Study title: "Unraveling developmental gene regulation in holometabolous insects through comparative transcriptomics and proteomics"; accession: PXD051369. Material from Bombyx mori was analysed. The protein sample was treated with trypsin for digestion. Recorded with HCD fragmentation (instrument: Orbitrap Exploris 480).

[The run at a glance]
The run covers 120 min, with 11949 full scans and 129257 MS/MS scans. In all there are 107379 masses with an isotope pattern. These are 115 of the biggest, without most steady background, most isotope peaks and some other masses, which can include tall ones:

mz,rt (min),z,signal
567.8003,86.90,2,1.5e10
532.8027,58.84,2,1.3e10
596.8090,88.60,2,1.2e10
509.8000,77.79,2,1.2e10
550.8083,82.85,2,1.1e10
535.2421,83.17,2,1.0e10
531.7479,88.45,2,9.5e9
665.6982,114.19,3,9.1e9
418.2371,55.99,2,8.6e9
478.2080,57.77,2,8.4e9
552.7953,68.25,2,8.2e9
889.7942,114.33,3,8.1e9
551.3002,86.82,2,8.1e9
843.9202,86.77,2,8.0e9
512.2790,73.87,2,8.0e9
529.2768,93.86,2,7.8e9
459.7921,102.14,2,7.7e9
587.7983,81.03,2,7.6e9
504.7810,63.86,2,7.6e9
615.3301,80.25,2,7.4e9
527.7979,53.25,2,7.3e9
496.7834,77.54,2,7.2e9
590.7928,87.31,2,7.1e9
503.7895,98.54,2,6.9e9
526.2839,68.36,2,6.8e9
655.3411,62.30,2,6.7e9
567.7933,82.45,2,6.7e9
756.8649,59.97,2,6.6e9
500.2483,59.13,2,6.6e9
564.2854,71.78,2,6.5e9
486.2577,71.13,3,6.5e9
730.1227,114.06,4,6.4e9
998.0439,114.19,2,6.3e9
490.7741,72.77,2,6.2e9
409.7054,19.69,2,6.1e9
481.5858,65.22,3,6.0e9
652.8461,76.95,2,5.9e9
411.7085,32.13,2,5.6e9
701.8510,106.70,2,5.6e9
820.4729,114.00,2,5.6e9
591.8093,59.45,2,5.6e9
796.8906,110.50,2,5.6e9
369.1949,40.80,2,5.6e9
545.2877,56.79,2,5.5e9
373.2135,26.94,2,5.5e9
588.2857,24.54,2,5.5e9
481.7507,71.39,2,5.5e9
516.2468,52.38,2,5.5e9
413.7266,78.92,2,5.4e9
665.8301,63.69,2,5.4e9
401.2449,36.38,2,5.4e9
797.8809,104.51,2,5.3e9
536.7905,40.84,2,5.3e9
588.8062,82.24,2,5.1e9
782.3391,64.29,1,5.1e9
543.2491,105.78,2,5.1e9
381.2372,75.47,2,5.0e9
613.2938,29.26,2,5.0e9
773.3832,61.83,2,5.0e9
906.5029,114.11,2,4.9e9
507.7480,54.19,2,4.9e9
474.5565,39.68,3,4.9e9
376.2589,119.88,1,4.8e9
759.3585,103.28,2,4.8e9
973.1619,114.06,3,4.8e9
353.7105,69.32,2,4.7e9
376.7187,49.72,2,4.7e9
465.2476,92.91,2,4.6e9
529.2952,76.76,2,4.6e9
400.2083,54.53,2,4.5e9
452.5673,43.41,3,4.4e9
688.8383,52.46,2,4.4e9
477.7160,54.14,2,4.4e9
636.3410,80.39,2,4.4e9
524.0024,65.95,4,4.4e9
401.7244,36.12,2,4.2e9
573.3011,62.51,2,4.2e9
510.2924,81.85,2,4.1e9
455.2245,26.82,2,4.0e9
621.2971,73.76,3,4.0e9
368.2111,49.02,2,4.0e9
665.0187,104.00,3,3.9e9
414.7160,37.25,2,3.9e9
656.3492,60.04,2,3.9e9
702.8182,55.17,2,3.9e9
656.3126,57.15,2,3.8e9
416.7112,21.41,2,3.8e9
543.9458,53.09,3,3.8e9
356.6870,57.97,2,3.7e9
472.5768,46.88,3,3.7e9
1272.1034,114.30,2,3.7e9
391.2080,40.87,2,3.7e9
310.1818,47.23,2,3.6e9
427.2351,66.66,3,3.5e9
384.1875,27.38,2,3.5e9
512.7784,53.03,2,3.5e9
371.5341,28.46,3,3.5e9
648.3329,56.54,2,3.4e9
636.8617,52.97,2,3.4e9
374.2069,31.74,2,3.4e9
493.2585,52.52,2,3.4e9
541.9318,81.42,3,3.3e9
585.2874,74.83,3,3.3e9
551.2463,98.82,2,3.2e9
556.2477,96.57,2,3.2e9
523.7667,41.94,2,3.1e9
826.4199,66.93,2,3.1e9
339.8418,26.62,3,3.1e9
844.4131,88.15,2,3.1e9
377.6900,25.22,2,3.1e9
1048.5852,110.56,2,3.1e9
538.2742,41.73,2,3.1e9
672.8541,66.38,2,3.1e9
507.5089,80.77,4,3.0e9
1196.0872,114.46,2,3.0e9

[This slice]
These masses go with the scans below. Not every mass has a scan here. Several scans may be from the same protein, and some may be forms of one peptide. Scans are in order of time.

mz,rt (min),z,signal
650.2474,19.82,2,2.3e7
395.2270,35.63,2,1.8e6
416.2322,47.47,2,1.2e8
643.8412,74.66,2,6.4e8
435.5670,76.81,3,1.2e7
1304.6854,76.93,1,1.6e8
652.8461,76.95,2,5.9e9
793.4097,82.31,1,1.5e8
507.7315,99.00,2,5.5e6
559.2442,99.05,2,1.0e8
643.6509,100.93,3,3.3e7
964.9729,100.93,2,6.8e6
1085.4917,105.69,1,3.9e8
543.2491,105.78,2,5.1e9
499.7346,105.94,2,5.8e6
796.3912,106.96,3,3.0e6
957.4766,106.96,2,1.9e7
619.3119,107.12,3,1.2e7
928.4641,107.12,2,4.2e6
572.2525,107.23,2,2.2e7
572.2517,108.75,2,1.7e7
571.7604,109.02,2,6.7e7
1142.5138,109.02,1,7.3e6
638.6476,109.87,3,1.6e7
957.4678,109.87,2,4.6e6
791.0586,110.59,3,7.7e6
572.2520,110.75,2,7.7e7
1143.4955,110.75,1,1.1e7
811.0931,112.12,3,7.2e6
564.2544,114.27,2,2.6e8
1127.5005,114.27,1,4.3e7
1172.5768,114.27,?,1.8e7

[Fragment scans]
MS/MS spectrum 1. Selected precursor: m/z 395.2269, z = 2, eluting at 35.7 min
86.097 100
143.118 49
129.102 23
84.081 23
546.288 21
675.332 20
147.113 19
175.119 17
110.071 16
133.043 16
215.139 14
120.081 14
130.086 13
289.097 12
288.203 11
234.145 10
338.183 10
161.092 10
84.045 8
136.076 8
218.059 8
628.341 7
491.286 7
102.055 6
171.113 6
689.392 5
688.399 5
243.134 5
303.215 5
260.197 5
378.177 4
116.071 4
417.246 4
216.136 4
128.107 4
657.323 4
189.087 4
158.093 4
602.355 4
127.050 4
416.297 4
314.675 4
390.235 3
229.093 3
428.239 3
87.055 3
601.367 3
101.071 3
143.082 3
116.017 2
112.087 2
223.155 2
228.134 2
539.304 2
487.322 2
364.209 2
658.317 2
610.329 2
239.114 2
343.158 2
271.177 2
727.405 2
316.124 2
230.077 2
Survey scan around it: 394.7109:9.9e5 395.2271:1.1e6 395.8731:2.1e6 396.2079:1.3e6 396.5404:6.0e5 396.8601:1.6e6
Identified fragments: y1 +K (147.11), y2 +I (260.20), y4 +NI (487.32), y5 +N (601.37), y6 +S (688.40), b2 +TS (189.09), y1-H2O (129.10), y1-NH3 (130.09), a2 (161.09), internal-SNN (316.12), Imm-K-NH3 (84.08), Imm-L/I (86.10), Imm-N (87.06)
Sequences that fit:
  TSNNIIK (98%)
Source protein: Vitellogenin (VG, Q27309)
Likely interfering peptide: GLC[Carbamidomethyl]GAVHTGVSK, 3+, precursor 395.87. Ions: b2 (171.11), y2 (234.15), y4 (390.24), y5 (491.29), y6 (628.34), y7 (727.41)

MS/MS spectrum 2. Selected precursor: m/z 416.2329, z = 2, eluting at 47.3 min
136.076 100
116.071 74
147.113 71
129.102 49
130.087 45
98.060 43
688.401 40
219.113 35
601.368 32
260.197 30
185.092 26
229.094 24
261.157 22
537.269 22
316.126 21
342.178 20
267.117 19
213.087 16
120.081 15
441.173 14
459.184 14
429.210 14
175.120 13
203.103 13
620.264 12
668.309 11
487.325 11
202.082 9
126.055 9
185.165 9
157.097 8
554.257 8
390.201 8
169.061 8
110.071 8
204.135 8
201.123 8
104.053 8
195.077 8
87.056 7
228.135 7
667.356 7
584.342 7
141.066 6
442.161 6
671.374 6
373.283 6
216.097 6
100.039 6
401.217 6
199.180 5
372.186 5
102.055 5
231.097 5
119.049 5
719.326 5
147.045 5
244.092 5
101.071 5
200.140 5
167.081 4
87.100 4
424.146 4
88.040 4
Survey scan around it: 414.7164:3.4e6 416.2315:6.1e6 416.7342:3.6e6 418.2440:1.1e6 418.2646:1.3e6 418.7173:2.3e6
Against scan 1, the neutral mass is about 42.01 Da heavier. The peaks in common include scan 1's y1, y2, y4, y5 and y6. Moved by the same mass: scan 1's b2 to 231.10.
Identified fragments: y1 +K (147.11), y2 +I (260.20), y3 +I (373.28), y4 +N (487.33), y5 +N (601.37), y6 +S (688.40), b2 +[Acetyl]-TS (231.10), b4 +NN (459.18), y1-H2O (129.10), y1-NH3 (130.09), y5-NH3 (584.34), y6-NH3 (671.37), b2-H2O (213.09), b4-H2O (441.17), b4-NH3 (442.16), b5-H2O (554.26), a1 (116.07), a2 (203.10), internal-SNN (316.13), internal-NNI (342.18), internal-SNNI (429.21), Imm-N (87.06)
Sequences that fit:
  [Acetyl]-TSNNIIK (80%)
  other (20%)
Source protein: Vitellogenin (VG, Q27309), if the peptide is right

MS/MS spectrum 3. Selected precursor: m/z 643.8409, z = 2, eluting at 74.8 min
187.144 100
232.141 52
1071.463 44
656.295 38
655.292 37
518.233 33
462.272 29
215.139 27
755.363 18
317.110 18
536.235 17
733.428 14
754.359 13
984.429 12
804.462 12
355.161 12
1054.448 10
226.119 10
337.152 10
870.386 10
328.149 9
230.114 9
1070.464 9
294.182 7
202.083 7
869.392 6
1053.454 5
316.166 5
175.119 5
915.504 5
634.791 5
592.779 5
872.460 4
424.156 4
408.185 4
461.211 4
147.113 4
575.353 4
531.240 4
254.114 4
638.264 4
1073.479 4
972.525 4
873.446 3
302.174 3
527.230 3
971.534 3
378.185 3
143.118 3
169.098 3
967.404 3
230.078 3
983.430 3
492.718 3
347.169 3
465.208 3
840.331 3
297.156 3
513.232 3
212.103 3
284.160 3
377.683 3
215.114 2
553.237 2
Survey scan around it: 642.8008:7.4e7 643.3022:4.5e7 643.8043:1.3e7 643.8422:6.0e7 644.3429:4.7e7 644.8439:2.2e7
Identified fragments: y1 +K (147.11), y2 +F (294.18), y4 +PA (462.27), y5 +L (575.35), y7 +GT (733.43), y8 +A (804.46), b3 +D[Dehydrated]GV (254.11), b4 +T (355.16), b4-H2O (337.15), b5-H2O (465.21), a3 (226.12)
Sequences that fit:
  D[Dehydrated]GVTQAGTLPAFK (70%)
  DGVT[Dehydrated]QAGTLPAFK (15%)
  other (15%)
Source protein: Vitellogenin (VG, Q27309)

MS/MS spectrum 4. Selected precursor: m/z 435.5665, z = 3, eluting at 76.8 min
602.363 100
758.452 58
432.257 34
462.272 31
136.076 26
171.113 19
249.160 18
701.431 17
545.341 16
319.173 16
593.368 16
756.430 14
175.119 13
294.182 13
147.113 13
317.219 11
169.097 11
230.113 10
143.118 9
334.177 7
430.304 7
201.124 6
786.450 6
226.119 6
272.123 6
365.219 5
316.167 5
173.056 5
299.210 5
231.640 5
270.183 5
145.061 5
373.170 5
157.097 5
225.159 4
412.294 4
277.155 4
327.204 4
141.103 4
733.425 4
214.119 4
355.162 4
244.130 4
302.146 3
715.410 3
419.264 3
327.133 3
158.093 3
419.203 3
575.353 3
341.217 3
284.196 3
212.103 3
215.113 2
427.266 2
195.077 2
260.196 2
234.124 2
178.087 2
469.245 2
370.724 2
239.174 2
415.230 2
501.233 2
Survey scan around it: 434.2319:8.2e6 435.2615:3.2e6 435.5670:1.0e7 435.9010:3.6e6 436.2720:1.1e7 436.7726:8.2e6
Identified fragments: y1 +K (147.11), y2 +F (294.18), y3 +A (365.22), y4 +P (462.27), y4++ (231.64), y5 +L (575.35), y7 +GT (733.43), b2 +DG (173.06), b3 +V (272.12), b4 +T (373.17), b5 +Q (501.23), y2-NH3 (277.16), y7-H2O (715.41), y8-H2O (786.45), b4-H2O (355.16), a2 (145.06), a3 (244.13)
Sequences that fit:
  DGVTQAGTLPAFK (99%)
Source protein: Vitellogenin (VG, Q27309)
Likely interfering peptide: LGVGLLSGR, 2+, precursor 436.27. Ions: b2 (171.11), y1 (175.12), b3 (270.18), y3 (319.17), b4 (327.20), y4 (432.26), y5 (545.34), y6 (602.36), y7 (701.43), y8 (758.45)

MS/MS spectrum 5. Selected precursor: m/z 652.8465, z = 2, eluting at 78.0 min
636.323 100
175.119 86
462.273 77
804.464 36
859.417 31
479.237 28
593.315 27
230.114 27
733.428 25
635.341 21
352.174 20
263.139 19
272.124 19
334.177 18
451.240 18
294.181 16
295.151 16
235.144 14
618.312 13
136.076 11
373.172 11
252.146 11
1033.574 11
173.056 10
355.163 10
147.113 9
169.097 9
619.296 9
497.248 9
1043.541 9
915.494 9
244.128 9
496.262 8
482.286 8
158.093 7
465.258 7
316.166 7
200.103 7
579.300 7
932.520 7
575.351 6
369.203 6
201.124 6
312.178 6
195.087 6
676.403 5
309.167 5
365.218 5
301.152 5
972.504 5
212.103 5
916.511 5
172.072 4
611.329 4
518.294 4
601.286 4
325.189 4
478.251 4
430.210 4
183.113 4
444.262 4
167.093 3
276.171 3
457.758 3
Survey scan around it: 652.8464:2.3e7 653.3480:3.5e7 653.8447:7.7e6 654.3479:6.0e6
Same neutral mass as scan 4, at another charge. The peaks in common include that scan's b3, b4, y1, y2, y3, y4, y5 and y7.
Identified fragments: y1 +K (147.11), y2 +F (294.18), y3 +A (365.22), y4 +P (462.27), y5 +L (575.35), y6 +T (676.40), y7 +G (733.43), y8 +A (804.46), y9 +Q (932.52), y10 +T (1033.57), b2 +DG (173.06), b3 +V (272.12), b4 +T (373.17), y2-H2O (276.17), y4-H2O (444.26), y9-NH3 (915.49), y9-H2O++ (457.76), b4-H2O (355.16), a3 (244.13), internal-AGT-H2O (212.10), internal-AGT (230.11), internal-TQA (301.15), internal-PAF (316.17)
Sequences that fit:
  DGVTQAGTLPAFK (99%)
Source protein: Vitellogenin (VG, Q27309)

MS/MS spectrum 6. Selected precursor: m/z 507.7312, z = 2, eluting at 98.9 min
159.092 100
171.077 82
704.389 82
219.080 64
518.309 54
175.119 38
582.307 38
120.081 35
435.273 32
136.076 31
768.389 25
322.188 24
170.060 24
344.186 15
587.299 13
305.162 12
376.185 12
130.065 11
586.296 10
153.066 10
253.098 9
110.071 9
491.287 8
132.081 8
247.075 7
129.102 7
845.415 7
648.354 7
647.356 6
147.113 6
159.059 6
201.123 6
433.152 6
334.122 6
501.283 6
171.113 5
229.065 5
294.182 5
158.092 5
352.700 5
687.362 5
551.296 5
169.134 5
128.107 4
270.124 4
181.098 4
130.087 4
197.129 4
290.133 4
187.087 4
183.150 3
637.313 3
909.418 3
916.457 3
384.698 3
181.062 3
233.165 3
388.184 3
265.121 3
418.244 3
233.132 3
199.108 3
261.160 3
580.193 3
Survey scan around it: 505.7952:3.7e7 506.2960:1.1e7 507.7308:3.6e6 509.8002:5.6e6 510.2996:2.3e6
Identified fragments: y1 +R (175.12), y2 +F (322.19), y3 +I (435.27), y4 +M[Oxidation] (582.31), y5 +W (768.39), y5++ (384.70), b2 +DM (247.08), b3 +W (433.15), b4 +M[Oxidation] (580.19), y1-NH3 (158.09), y2-NH3 (305.16), y3-NH3 (418.24), y4-CH4SO (518.31), y5-CH4SO (704.39), y5-CH4SO++ (352.70), y5-NH3++ (376.19), b2-H2O (229.07), a2 (219.08), internal-IF-CO (233.17), internal-IF (261.16), internal-WM[Oxidation] (334.12), Imm-F (120.08), Imm-W (159.09)
Sequences that fit:
  DMWM[Oxidation]IFR (99%)
Source protein: Vitellogenin (VG, Q27309)

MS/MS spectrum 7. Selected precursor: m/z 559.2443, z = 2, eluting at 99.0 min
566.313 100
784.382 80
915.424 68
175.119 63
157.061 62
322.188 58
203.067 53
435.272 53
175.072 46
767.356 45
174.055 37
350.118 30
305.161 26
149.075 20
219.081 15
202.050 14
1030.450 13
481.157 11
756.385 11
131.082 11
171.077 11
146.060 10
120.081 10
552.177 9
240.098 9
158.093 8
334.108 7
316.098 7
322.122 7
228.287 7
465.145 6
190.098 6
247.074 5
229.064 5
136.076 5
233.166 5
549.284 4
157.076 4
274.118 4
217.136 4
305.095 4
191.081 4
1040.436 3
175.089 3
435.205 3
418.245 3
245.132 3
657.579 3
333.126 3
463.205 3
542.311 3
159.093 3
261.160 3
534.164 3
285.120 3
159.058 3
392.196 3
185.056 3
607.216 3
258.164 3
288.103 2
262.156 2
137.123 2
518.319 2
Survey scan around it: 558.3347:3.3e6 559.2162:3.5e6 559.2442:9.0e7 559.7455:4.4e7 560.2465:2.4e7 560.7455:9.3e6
Against scan 6, the neutral mass is about 103.03 Da heavier. Recurring here: scan 6's y1, y2 and y3.
Identified fragments: y1 +R (175.12), y2 +F (322.19), y3 +I (435.27), y4 +M (566.31), y5 +W[Dioxidation] (784.38), y6 +M (915.42), y7 +D (1030.45), b2 +SD (203.07), b3 +M (334.11), b4 +W[Dioxidation] (552.18), y1-NH3 (158.09), y2-NH3 (305.16), y3-NH3 (418.25), y4-NH3 (549.28), y5-NH3 (767.36), b2-H2O (185.06), b3-H2O (316.10), b4-H2O (534.16), a2 (175.07), internal-MI-CO (217.14), internal-DM-CO (219.08), internal-IF-CO (233.17), internal-MI (245.13), internal-DM (247.07), internal-IF (261.16), internal-MW[Dioxidation]-CO (322.12), internal-MW[Dioxidation] (350.12), internal-W[Dioxidation]MI (463.21), internal-DMW[Dioxidation] (465.15), internal-MW[Dioxidation]M (481.16), Imm-F (120.08), Imm-W (159.09)
Sequences that fit:
  SDMW[Dioxidation]MIFR (90%)
Source protein: Vitellogenin (VG, Q27309)

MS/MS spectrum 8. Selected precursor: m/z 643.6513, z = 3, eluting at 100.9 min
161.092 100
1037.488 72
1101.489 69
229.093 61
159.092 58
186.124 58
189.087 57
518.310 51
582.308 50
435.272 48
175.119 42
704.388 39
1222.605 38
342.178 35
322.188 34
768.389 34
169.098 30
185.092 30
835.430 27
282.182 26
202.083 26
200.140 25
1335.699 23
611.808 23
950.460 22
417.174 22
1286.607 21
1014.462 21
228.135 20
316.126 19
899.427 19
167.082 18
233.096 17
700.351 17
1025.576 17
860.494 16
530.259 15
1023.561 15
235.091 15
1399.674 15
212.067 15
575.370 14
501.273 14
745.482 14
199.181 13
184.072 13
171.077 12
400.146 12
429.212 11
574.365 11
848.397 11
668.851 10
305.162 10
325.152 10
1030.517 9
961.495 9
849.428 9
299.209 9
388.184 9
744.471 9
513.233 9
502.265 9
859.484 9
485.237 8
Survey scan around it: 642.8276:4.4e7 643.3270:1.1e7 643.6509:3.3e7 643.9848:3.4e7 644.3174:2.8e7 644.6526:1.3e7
Relative to scan 6, this peptide measures about 914.48 Da heavier. Shared peaks include that scan's y1, y2, y3, y4 and y5.
Identified fragments: y1 +R (175.12), y2 +F (322.19), y3 +I (435.27), y4 +M[Oxidation] (582.31), y5 +W (768.39), y6 +M (899.43), y7 +D (1014.46), y8 +S (1101.49), y9 +K[Carbamidomethyl] (1286.61), y10++ +I (700.35), b2 +TS (189.09), b4 +NN (417.17), b5 +I (530.26), b9 (1030.52), y2-NH3 (305.16), y4-CH4SO (518.31), y5-CH4SO (704.39), y6-CH4SO (835.43), y7-CH4SO (950.46), y8-CH4SO (1037.49), y9-CH4SO (1222.61), y10-CH4SO (1335.70), b2-H2O (171.08), b4-NH3 (400.15), b5-NH3 (513.23), a2 (161.09), a5 (502.27), internal-SN-H2O (184.07), internal-NI-CO (200.14), internal-SN (202.08), internal-NI (228.14), internal-NN (229.09), internal-IK[Carbamidomethyl] (299.21), internal-SNN (316.13), internal-NNI (342.18), internal-K[Carbamidomethyl]SD (388.18), internal-SNNI (429.21), Imm-W (159.09)
Sequences that fit:
  TSNNIIK[Carbamidomethyl]SDMWM[Oxidation]IFR (90%)
Source protein: Vitellogenin (VG, Q27309)

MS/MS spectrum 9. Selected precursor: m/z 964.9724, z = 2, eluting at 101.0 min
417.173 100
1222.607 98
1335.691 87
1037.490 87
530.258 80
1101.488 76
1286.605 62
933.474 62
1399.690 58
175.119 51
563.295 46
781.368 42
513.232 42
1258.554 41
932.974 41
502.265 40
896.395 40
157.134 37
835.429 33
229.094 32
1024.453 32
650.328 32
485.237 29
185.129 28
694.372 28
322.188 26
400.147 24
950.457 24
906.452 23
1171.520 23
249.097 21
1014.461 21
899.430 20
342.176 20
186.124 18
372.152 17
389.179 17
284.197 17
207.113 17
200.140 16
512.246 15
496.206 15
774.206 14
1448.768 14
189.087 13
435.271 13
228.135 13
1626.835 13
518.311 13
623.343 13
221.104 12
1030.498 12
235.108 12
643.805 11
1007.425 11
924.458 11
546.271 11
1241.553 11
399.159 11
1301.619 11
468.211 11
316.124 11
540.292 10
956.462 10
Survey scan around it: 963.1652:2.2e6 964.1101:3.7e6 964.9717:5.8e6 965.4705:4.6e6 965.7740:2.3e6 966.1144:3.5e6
Identified fragments: y1 +R (175.12), y2 +F (322.19), y3 +I (435.27), y6 +MWM[Oxidation] (899.43), y7 +D (1014.46), y8 +S (1101.49), y9 +K[Carbamidomethyl] (1286.61), y9++ (643.81), y10 +I (1399.69), b2 +TS (189.09), b4 +NN (417.17), b5 +I (530.26), y4-CH4SO (518.31), y6-CH4SO (835.43), y7-CH4SO (950.46), y8-CH4SO (1037.49), y9-CH4SO (1222.61), y10-CH4SO (1335.69), y11-CH4SO (1448.77), b4-H2O (399.16), b4-NH3 (400.15), b5-H2O (512.25), b5-NH3 (513.23), a4 (389.18), a5 (502.27), parent-CH4SO++ (932.97), parent-NH3++ (956.46), internal-SNN (316.12), internal-NNI (342.18), parent-CH4SO++ isotope (933.47)
Sequences that fit:
  TSNNIIK[Carbamidomethyl]SDMWM[Oxidation]IFR (45%)
  TSNNIIK[Carbamidomethyl]SDM[Oxidation]WMIFR (40%)
  TSNNIIK[Carbamidomethyl]SDMW[Oxidation]MIFR (5%)
Source protein: Vitellogenin (VG, Q27309)

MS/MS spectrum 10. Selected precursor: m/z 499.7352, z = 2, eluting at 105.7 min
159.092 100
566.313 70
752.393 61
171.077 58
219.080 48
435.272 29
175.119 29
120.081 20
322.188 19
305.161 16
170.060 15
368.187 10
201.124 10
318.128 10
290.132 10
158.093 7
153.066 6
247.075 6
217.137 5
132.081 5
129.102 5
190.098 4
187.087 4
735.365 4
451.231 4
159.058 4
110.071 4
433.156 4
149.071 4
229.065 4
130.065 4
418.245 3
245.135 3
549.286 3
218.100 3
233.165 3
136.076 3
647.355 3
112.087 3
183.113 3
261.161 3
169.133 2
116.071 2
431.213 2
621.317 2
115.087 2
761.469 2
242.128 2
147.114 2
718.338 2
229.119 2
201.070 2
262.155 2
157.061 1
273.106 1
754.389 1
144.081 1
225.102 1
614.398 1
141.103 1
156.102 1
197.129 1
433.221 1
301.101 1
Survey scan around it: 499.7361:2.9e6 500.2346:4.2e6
Relative to scan 6, this peptide measures about 15.99 Da lighter. Recurring here: scan 6's b2, b3, y1, y2 and y3. Moved by the same mass: scan 6's y4 to 566.31, y5 to 752.39.
Identified fragments: y1 +R (175.12), y2 +F (322.19), y3 +I (435.27), y4 +M (566.31), y5 +W (752.39), b2 +DM (247.08), b3 +W (433.16), y1-NH3 (158.09), y2-NH3 (305.16), y3-NH3 (418.25), y4-NH3 (549.29), y5-NH3 (735.37), y5-NH3++ (368.19), b2-H2O (229.07), a2 (219.08), internal-IF-CO (233.17), internal-IF (261.16), internal-MW-CO (290.13), internal-MW (318.13), internal-WMI (431.21), Imm-R-NH3 (112.09), Imm-F (120.08), Imm-W (159.09)
Sequences that fit:
  DMWMIFR (99%)
Source protein: Vitellogenin (VG, Q27309)

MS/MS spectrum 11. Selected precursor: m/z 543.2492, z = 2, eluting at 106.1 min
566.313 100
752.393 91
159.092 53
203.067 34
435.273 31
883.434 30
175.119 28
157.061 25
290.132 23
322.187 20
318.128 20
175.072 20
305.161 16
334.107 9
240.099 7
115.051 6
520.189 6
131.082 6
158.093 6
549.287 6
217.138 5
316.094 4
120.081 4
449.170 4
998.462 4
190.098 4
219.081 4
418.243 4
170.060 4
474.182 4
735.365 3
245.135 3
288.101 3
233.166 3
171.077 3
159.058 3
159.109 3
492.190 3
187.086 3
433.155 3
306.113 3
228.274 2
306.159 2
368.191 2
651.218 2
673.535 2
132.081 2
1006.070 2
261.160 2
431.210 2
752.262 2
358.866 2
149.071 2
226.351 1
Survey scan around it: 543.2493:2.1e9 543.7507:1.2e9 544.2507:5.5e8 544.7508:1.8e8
Compared with scan 7, the neutral mass is about 31.99 Da lighter. The peaks in common include scan 7's b2, b3, y1, y2, y3 and y4. Moved by the same mass: that scan's b4 to 520.19, y5 to 752.39, y6 to 883.43, y7 to 998.46.
Identified fragments: y1 +R (175.12), y2 +F (322.19), y3 +I (435.27), y4 +M (566.31), y5 +W (752.39), y6 +M (883.43), y7 +D (998.46), b2 +SD (203.07), b3 +M (334.11), b4 +W (520.19), y1-NH3 (158.09), y2-NH3 (305.16), y3-NH3 (418.24), y4-NH3 (549.29), y5-NH3 (735.37), y5-NH3++ (368.19), b3-H2O (316.09), a2 (175.07), a3 (306.11), a4 (492.19), internal-IF-CO (233.17), internal-IF (261.16), internal-MW-CO (290.13), internal-MW (318.13), internal-WMI (431.21), internal-DMW (433.16), internal-MWM (449.17), Imm-F (120.08), Imm-W (159.09)
Sequences that fit:
  SDMWMIFR (99%)
Source protein: Vitellogenin (VG, Q27309)

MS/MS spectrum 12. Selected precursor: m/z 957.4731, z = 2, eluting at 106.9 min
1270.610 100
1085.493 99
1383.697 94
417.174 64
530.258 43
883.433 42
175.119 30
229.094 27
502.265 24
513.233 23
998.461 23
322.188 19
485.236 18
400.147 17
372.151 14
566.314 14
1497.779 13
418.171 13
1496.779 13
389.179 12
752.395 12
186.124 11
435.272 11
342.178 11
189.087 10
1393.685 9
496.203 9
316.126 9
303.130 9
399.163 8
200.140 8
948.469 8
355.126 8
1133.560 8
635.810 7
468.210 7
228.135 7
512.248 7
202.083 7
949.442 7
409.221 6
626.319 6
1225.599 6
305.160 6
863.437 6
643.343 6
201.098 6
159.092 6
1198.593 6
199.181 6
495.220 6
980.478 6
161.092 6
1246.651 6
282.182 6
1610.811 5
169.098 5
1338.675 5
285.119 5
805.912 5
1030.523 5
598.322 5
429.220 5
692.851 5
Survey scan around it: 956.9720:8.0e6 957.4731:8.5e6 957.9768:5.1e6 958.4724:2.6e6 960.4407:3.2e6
Against scan 8, the neutral mass is about 15.00 Da lighter. The peaks in common include that scan's b2, b4, b5, y1, y2 and y3.
Identified fragments: y1 +R (175.12), y2 +F (322.19), y3 +I (435.27), y4 +M (566.31), y5 +W (752.40), y6 +M (883.43), y7 +D (998.46), y8 +S (1085.49), b2 +TS (189.09), b3 +N (303.13), b4 +N (417.17), b5 +I (530.26), b6 +I (643.34), y2-NH3 (305.16), b3-H2O (285.12), b4-H2O (399.16), b4-NH3 (400.15), b5-H2O (512.25), b5-NH3 (513.23), b6-NH3 (626.32), a2 (161.09), a4 (389.18), a5 (502.27), parent-H2O++ (948.47), internal-NI-CO (200.14), internal-NN-CO (201.10), internal-SN (202.08), internal-NI (228.14), internal-NN (229.09), internal-SNN (316.13), internal-NNI (342.18), Imm-W (159.09)
Sequences that fit:
  TSNNIIK[Carboxymethyl]SDMWMIFR (75%)
  other (25%)
Source protein: Vitellogenin (VG, Q27309), if the peptide is right

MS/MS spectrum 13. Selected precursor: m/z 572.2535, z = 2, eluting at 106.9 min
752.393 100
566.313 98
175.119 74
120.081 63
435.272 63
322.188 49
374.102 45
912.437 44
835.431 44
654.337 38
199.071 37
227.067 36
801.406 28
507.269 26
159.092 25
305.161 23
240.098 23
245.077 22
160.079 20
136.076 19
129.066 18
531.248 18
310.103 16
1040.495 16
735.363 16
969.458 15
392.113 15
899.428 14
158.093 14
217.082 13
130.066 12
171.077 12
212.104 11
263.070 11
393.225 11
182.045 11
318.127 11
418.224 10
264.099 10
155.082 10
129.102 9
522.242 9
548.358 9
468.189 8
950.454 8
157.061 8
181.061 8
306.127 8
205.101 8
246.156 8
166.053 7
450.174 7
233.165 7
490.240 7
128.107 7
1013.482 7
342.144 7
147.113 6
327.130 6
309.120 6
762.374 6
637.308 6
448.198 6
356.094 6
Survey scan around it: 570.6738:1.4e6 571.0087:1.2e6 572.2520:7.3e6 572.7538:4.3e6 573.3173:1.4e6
Relative to scan 11, this peptide measures about 58.01 Da heavier. Shared peaks include that scan's y1, y2, y3, y4 and y5. Moved by the same mass: scan 11's b3 to 392.11.
Identified fragments: y1 +R (175.12), y2 +F (322.19), y3 +I (435.27), y4 +M (566.31), y5 +W (752.39), y6 +M[Oxidation] (899.43), b2 +[Acetyl]-SD (245.08), b3 +M[Oxidation] (392.11), y1-NH3 (158.09), y2-NH3 (305.16), y5-NH3 (735.36), y6-CH4SO (835.43), y7-CH4SO (950.45), b2-H2O (227.07), b3-H2O (374.10), a2 (217.08), internal-DM[Oxidation] (263.07), internal-WM (318.13), Imm-F (120.08), Imm-W (159.09)
Sequences that fit:
  [Acetyl]-SDM[Oxidation]WMIFR (90%)
Source protein: Vitellogenin (VG, Q27309)

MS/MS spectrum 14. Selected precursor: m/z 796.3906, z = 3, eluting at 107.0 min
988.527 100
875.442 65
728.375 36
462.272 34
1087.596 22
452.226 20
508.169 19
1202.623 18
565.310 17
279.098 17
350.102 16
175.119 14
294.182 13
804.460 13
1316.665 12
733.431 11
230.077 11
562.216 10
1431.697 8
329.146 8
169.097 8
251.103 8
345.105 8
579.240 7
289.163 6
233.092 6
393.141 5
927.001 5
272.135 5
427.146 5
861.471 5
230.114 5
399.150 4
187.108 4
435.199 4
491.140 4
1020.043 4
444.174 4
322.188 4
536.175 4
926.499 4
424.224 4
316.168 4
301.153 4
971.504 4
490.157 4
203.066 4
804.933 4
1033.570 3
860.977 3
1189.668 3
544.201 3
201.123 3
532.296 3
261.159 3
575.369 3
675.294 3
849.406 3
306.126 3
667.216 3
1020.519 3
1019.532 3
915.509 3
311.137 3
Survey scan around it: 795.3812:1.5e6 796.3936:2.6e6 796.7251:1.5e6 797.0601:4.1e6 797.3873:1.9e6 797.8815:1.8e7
Compared with scan 5, this peptide measures about 1082.47 Da heavier. Recurring here: that scan's y2, y4, y7, y8 and y10.
Identified fragments: y2 +FK (294.18), y4 +PA (462.27), y7 +GTL (733.43), y8 +A (804.46), y10 +TQ (1033.57), y12 +GV (1189.67), y16++ (860.98), y17++ +M (926.50), y18++ +W (1019.53), b2 +SD (203.07), b3 +M[Oxidation] (350.10), b4 +W (536.18), b5 +M (667.22), y9-NH3 (915.51), y16++ isotope (861.47), y17++ isotope (927.00)
Sequences that fit:
  SDM[Oxidation]WMIFRDGVTQAGTLPAFK (99%)
Source protein: Vitellogenin (VG, Q27309)

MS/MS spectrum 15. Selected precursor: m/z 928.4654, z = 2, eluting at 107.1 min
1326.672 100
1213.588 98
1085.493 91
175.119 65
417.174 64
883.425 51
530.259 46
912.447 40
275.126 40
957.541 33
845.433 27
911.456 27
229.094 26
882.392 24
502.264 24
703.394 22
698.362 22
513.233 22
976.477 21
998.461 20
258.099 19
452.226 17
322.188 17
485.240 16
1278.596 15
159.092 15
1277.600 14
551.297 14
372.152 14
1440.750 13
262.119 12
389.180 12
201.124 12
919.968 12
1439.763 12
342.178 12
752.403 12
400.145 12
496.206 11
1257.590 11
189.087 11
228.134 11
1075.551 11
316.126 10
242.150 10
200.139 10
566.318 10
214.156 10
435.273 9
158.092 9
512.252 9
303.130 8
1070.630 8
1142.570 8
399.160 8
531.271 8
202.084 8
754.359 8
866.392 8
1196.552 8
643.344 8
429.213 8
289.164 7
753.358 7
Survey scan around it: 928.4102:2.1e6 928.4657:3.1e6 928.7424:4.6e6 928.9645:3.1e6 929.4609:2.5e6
Against scan 8, this peptide measures about 73.02 Da lighter. Shared peaks include that scan's b2, b4, b5, y1, y2 and y3. Shifted by that mass: scan 8's y9 to 1213.59.
Identified fragments: y1 +R (175.12), y2 +F (322.19), y3 +I (435.27), y4 +M (566.32), y7 +DMW (998.46), y8 +S (1085.49), y9 +K (1213.59), y10 +I (1326.67), y11 +I (1439.76), b2 +TS (189.09), b3 +N (303.13), b4 +N (417.17), b5 +I (530.26), b6 +I (643.34), y1-NH3 (158.09), y9-NH3 (1196.55), b4-H2O (399.16), b4-NH3 (400.15), b5-H2O (512.25), b5-NH3 (513.23), a4 (389.18), a5 (502.26), internal-NI-CO (200.14), internal-SN (202.08), internal-NI (228.13), internal-NN (229.09), internal-SNN (316.13), internal-NNI (342.18), internal-SNNI (429.21), Imm-W (159.09)
Sequences that fit:
  TSNNIIKSDMWMIFR (99%)
Source protein: Vitellogenin (VG, Q27309)

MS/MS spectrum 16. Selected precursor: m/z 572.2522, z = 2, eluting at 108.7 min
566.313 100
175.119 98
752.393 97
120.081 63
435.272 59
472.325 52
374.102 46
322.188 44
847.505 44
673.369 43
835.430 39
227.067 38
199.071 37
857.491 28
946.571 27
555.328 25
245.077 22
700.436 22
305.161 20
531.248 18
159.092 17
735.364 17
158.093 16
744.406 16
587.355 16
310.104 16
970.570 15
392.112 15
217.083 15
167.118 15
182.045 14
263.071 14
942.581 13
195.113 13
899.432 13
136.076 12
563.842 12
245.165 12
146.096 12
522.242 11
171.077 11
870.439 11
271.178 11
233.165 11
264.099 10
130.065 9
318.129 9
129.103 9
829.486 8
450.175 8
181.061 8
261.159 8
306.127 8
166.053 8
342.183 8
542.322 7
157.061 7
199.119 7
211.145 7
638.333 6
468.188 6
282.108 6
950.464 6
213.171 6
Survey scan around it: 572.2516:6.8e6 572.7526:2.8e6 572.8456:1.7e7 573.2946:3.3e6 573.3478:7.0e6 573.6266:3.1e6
Same precursor as scan 13, but 2 min later. Shared peaks include scan 13's b2, b3, y1, y2, y3, y4, y5 and y6.
Identified fragments: y1 +R (175.12), y2 +F (322.19), y3 +I (435.27), y4 +M (566.31), y5 +W (752.39), y6 +M[Oxidation] (899.43), b2 +[Acetyl]-SD (245.08), b3 +M[Oxidation] (392.11), y1-NH3 (158.09), y2-NH3 (305.16), y5-NH3 (735.36), y6-CH4SO (835.43), b2-H2O (227.07), b3-H2O (374.10), a2 (217.08), internal-IF-CO (233.17), internal-IF (261.16), internal-DM[Oxidation] (263.07), internal-WM (318.13), Imm-F (120.08), Imm-W (159.09)
Sequences that fit:
  [Acetyl]-SDM[Oxidation]WMIFR (90%)
Source protein: Vitellogenin (VG, Q27309)

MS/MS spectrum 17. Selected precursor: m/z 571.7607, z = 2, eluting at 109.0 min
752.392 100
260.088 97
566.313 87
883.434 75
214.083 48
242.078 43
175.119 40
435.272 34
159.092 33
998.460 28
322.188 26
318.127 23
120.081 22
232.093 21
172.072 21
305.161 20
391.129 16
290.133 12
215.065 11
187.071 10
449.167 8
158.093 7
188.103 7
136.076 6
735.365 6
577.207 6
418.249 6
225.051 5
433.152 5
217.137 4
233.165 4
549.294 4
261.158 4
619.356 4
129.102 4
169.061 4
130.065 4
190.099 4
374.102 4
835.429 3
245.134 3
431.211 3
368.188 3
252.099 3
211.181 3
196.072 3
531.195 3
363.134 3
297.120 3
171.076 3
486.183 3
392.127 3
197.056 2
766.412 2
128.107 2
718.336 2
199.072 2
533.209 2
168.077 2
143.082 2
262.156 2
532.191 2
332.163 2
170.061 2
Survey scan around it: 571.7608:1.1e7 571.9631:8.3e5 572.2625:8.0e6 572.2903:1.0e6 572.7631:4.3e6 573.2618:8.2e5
Compared with scan 11, the neutral mass is about 57.02 Da heavier. Shared peaks include scan 11's y1, y2, y3, y4, y5, y6 and y7. Shifted by that mass: that scan's b2 to 260.09, b3 to 391.13, b4 to 577.21.
Identified fragments: y1 +R (175.12), y2 +F (322.19), y3 +I (435.27), y4 +M (566.31), y5 +W (752.39), y6 +M (883.43), y7 +D (998.46), b2 +[Carbamidomethyl]-SD (260.09), b3 +M (391.13), b4 +W (577.21), y1-NH3 (158.09), y2-NH3 (305.16), y3-NH3 (418.25), y5-NH3 (735.37), y5-NH3++ (368.19), b2-H2O (242.08), a2 (232.09), a3 (363.13), internal-MI-CO (217.14), internal-IF-CO (233.17), internal-MI (245.13), internal-IF (261.16), internal-MW-CO (290.13), internal-MW (318.13), internal-WMI (431.21), internal-DMW (433.15), internal-MWM (449.17), Imm-F (120.08), Imm-W (159.09)
Sequences that fit:
  [Carbamidomethyl]-SDMWMIFR (90%)
Source protein: Vitellogenin (VG, Q27309)

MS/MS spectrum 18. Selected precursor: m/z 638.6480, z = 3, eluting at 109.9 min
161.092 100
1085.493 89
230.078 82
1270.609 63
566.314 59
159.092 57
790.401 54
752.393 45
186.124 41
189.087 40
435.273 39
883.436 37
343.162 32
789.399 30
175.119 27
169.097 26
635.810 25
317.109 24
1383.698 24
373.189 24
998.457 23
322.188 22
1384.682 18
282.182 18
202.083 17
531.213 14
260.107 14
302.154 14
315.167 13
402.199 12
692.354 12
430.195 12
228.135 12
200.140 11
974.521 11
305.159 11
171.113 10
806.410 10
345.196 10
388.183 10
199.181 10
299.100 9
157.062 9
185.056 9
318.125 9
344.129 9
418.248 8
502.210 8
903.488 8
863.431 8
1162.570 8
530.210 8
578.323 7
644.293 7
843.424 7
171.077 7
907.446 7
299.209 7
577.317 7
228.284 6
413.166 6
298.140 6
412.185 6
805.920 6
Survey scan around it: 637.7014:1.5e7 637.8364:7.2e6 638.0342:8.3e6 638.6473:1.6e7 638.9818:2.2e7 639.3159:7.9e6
Compared with scan 15, this peptide measures about 58.01 Da heavier. Recurring here: that scan's b2, y1, y2, y3, y4, y7 and y8. Shifted by that mass: that scan's y10 to 1384.68.
Identified fragments: y1 +R (175.12), y2 +F (322.19), y3 +I (435.27), y4 +M (566.31), y5 +W (752.39), y6 +M (883.44), y7 +D (998.46), y8 +S (1085.49), y10 +IK[Carboxymethyl] (1384.68), y12++ +NI (806.41), y13++ +N (863.43), b2 +TS (189.09), y2-NH3 (305.16), y3-NH3 (418.25), b2-H2O (171.08), a2 (161.09), internal-NI-CO (200.14), internal-SN (202.08), internal-NI (228.14), internal-MW (318.13), Imm-W (159.09)
Sequences that fit:
  TSNNIIK[Carboxymethyl]SDMWMIFR (70%)
  other (30%)
Source protein: Vitellogenin (VG, Q27309), if the peptide is right

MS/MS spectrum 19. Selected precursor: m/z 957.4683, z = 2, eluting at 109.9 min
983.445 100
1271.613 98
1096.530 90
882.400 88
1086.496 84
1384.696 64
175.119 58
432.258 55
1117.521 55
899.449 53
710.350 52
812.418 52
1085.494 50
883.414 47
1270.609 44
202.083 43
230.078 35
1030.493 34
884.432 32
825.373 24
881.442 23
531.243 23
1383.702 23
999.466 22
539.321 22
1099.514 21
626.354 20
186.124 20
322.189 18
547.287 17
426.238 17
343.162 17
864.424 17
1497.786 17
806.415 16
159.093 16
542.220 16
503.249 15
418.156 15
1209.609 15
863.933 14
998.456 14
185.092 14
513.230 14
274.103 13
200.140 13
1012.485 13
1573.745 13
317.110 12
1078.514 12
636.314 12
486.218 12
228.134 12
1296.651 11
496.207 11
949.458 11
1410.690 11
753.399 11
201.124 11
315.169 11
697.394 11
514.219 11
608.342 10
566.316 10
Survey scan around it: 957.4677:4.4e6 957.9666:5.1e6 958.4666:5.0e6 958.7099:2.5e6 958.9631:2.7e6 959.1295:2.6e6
Relative to scan 15, this peptide measures about 58.01 Da heavier. Recurring here: that scan's y1, y2, y4, y7 and y8. Moved by the same mass: that scan's y9 to 1271.61, y10 to 1384.70, y11 to 1497.79.
Identified fragments: y1 +R (175.12), y2 +F (322.19), y4 +MI (566.32), y6 +MW (883.41), y7 +D (998.46), y8 +S (1085.49), y9 +K[Carboxymethyl] (1271.61), y9++ (636.31), y10 +I (1384.70), y11 +I (1497.79), y12++ +N (806.42), b5-NH3 (513.23), b7-NH3 (812.42), b8-NH3 (899.45), Imm-W (159.09)
Sequences that fit:
  TSNNIIK[Carboxymethyl]SDMWMIFR (75%)
  other (25%)
Source protein: Vitellogenin (VG, Q27309), if the peptide is right

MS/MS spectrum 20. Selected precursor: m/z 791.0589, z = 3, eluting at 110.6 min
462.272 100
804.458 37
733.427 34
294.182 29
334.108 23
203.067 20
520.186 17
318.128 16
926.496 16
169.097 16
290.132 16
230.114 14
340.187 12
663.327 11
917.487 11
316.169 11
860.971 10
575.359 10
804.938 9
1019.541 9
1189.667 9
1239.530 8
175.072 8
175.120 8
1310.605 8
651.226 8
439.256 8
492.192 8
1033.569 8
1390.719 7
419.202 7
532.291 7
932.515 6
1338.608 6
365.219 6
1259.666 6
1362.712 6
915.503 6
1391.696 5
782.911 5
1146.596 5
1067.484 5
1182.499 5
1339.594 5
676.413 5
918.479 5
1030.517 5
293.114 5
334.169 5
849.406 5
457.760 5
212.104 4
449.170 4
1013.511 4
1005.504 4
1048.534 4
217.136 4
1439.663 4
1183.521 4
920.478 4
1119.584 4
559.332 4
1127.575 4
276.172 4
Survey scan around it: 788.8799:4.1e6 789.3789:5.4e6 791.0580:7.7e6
Compared with scan 14, the neutral mass is about 16.00 Da lighter. Recurring here: scan 14's y4, y7, y8, y10, y12, y16++, y17++ and y18++. Moved by the same mass: that scan's b3 to 334.11, b4 to 520.19, b5 to 651.23.
Identified fragments: y2 +FK (294.18), y3 +A (365.22), y4 +P (462.27), y5 +L (575.36), y6 +T (676.41), y7 +G (733.43), y8 +A (804.46), y9 +Q (932.52), y10 +T (1033.57), y12 +GV (1189.67), y16++ (860.97), y17++ +M (926.50), y18++ +W (1019.54), b2 +SD (203.07), b3 +M (334.11), b4 +W (520.19), b5 +M (651.23), b8 +IFR (1067.48), b9 +D (1182.50), b10 +G (1239.53), b11 +V (1338.61), b12 +T (1439.66), y2-H2O (276.17), y9-NH3 (915.50), y9-H2O++ (457.76), y17-H2O++ (917.49), a2 (175.07), a4 (492.19), a11 (1310.61), internal-PA (169.10), internal-TQ-H2O (212.10), internal-TQ (230.11), internal-MW-CO (290.13), internal-MW (318.13), internal-FRD (419.20), internal-MWM (449.17), internal-IFRD (532.29)
Sequences that fit:
  SDMWMIFRDGVTQAGTLPAFK (99%)
Source protein: Vitellogenin (VG, Q27309)

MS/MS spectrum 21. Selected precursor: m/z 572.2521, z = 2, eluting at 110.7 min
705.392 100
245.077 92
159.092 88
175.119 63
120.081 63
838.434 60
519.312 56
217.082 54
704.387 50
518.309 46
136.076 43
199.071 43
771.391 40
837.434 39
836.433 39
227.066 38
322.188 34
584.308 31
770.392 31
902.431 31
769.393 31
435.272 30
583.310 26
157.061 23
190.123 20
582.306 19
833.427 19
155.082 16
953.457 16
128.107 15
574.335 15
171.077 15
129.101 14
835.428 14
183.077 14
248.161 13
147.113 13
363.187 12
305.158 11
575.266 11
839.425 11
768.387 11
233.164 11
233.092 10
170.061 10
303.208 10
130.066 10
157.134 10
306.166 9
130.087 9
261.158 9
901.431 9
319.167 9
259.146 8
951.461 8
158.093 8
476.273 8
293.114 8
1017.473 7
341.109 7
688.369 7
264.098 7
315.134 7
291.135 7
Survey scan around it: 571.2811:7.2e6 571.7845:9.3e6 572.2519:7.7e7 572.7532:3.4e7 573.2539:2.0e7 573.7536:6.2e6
The same precursor as scan 16, but 2 min later. A modification may sit on another residue here, which would move the fragments between the two sites. Recurring here: scan 16's b2, y1, y2 and y3.
Identified fragments: y1 +R (175.12), y2 +F (322.19), y3 +I (435.27), y4 +M[Oxidation] (582.31), y5 +W (768.39), b2 +[Acetyl]-SD (245.08), y1-NH3 (158.09), y2-NH3 (305.16), y4-CH4SO (518.31), y5-CH4SO (704.39), y6-CH4SO (835.43), b2-H2O (227.07), a2 (217.08), Imm-F (120.08), Imm-W (159.09)
Sequences that fit:
  [Acetyl]-SDMWM[Oxidation]IFR (85%)
  other (15%)
Source protein: Vitellogenin (VG, Q27309)

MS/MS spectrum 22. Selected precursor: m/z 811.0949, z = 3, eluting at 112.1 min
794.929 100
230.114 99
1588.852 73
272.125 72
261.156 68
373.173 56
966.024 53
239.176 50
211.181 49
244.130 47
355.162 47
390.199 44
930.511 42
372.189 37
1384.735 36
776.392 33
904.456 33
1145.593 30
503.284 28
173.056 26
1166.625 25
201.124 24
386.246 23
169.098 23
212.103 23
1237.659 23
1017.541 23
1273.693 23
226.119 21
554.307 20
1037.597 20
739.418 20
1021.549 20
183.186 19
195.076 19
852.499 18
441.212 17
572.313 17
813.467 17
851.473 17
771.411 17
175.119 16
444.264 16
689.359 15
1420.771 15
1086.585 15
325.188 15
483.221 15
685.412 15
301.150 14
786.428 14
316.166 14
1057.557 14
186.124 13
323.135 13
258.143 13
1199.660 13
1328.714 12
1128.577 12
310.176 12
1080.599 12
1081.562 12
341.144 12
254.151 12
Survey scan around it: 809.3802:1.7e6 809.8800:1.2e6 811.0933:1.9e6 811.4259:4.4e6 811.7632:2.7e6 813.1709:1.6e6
Compared with scan 5, the neutral mass is about 1126.58 Da heavier. Recurring here: that scan's b2, b3 and b4. Moved by the same mass: scan 5's y1 to 1273.69 (y10 here), y2 to 1420.77 (y11 here), y4 to 1588.85 (y13 here).
Identified fragments: y2 +NK (261.16), y3 +E (390.20), y4 +I (503.28), y5 +W (689.36), y6 +S (776.39), y7 +Q (904.46), y8 +I (1017.54), y9 +Q (1145.59), y10 +K (1273.69), y11 +F (1420.77), y13 +PA (1588.85), y13++ (794.93), y14++ +L (851.47), y16++ +GT (930.51), y17++ +A (966.02), b2 +DG (173.06), b3 +V (272.13), b4 +T (373.17), b19++ (1021.55), y3-H2O (372.19), y9-NH3 (1128.58), b4-H2O (355.16), b5-H2O (483.22), a3 (244.13), internal-PA (169.10), internal-VT (201.12), internal-TQ-H2O (212.10), internal-TQ (230.11), internal-TQA (301.15), internal-PAF (316.17), internal-PAFK (444.26)
Sequences that fit:
  DGVTQAGTLPAFKQIQSWIENK (99%)
Source protein: Vitellogenin (VG, Q27309)

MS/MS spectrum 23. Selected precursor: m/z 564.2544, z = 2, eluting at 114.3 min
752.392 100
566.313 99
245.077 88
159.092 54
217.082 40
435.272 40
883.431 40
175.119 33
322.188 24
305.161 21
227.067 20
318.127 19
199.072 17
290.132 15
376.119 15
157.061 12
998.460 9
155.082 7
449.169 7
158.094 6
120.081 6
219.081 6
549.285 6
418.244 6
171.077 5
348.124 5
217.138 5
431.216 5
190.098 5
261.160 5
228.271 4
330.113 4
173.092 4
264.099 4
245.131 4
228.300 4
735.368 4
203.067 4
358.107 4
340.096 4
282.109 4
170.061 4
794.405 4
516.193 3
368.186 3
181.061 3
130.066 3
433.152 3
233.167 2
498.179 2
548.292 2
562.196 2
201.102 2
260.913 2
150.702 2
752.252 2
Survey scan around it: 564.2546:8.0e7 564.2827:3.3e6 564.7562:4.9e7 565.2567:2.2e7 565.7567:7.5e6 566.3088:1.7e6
Relative to scan 17, this peptide measures about 15.01 Da lighter. Recurring here: scan 17's y1, y2, y3, y4, y5, y6 and y7. Shifted by that mass: that scan's b2 to 245.08, b3 to 376.12, b4 to 562.20.
Identified fragments: y1 +R (175.12), y2 +F (322.19), y3 +I (435.27), y4 +M (566.31), y5 +W (752.39), y6 +M (883.43), y7 +D (998.46), b2 +[Acetyl]-SD (245.08), b3 +M (376.12), b4 +W (562.20), y1-NH3 (158.09), y2-NH3 (305.16), y3-NH3 (418.24), y4-NH3 (549.29), y5-NH3 (735.37), y5-NH3++ (368.19), b2-H2O (227.07), b3-H2O (358.11), a2 (217.08), a3 (348.12), internal-MI-CO (217.14), internal-IF-CO (233.17), internal-MI (245.13), internal-IF (261.16), internal-MW-CO (290.13), internal-MW (318.13), internal-DMW (433.15), internal-MWM (449.17), Imm-F (120.08), Imm-W (159.09)
Sequences that fit:
  [Acetyl]-SDMWMIFR (90%)
Source protein: Vitellogenin (VG, Q27309)

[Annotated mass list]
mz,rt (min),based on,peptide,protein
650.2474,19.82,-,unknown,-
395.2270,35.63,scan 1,TSNNIIK,VG
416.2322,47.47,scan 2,[Acetyl]-TSNNIIK (uncertain),"VG, if the peptide is right"
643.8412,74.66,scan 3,D[Dehydrated]GVTQAGTLPAFK (site uncertain),VG
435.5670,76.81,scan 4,DGVTQAGTLPAFK,VG
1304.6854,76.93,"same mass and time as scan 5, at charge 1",DGVTQAGTLPAFK,VG
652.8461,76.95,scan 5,DGVTQAGTLPAFK,VG
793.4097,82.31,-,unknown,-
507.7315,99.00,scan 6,DMWM[Oxidation]IFR,VG
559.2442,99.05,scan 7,SDMW[Dioxidation]MIFR,VG
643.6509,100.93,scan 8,TSNNIIK[Carbamidomethyl]SDMWM[Oxidation]IFR,VG
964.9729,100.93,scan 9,TSNNIIK[Carbamidomethyl]SDMWM[Oxidation]IFR (site uncertain),VG
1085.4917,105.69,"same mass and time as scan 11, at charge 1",SDMWMIFR,VG
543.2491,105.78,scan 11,SDMWMIFR,VG
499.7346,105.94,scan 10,DMWMIFR,VG
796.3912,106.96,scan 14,SDM[Oxidation]WMIFRDGVTQAGTLPAFK,VG
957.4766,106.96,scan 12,TSNNIIK[Carboxymethyl]SDMWMIFR (uncertain),"VG, if the peptide is right"
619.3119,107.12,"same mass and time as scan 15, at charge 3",TSNNIIKSDMWMIFR,VG
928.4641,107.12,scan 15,TSNNIIKSDMWMIFR,VG
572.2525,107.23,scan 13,[Acetyl]-SDM[Oxidation]WMIFR,VG
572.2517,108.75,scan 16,[Acetyl]-SDM[Oxidation]WMIFR,VG
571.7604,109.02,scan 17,[Carbamidomethyl]-SDMWMIFR,VG
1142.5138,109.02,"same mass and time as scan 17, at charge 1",[Carbamidomethyl]-SDMWMIFR,VG
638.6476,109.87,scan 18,TSNNIIK[Carboxymethyl]SDMWMIFR (uncertain),"VG, if the peptide is right"
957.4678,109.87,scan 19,TSNNIIK[Carboxymethyl]SDMWMIFR (uncertain),"VG, if the peptide is right"
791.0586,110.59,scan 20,SDMWMIFRDGVTQAGTLPAFK,VG
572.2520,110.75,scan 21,[Acetyl]-SDMWM[Oxidation]IFR,VG
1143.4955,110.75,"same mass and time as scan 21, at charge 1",[Acetyl]-SDMWM[Oxidation]IFR,VG
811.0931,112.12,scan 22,DGVTQAGTLPAFKQIQSWIENK,VG
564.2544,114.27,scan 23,[Acetyl]-SDMWMIFR,VG
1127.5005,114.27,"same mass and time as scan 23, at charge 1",[Acetyl]-SDMWMIFR,VG
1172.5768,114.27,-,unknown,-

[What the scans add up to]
- Scans 1, 3, 4, 5, 6, 7, 8, 9, 10, 11, 13, 14, 15, 16, 17, 20, 21, 22 and 23: 7 peptides of Vitellogenin (VG, Q27309). These scans cover residues 488-524 of its 1782 residues. Scans 2, 12, 18 and 19 may belong here too.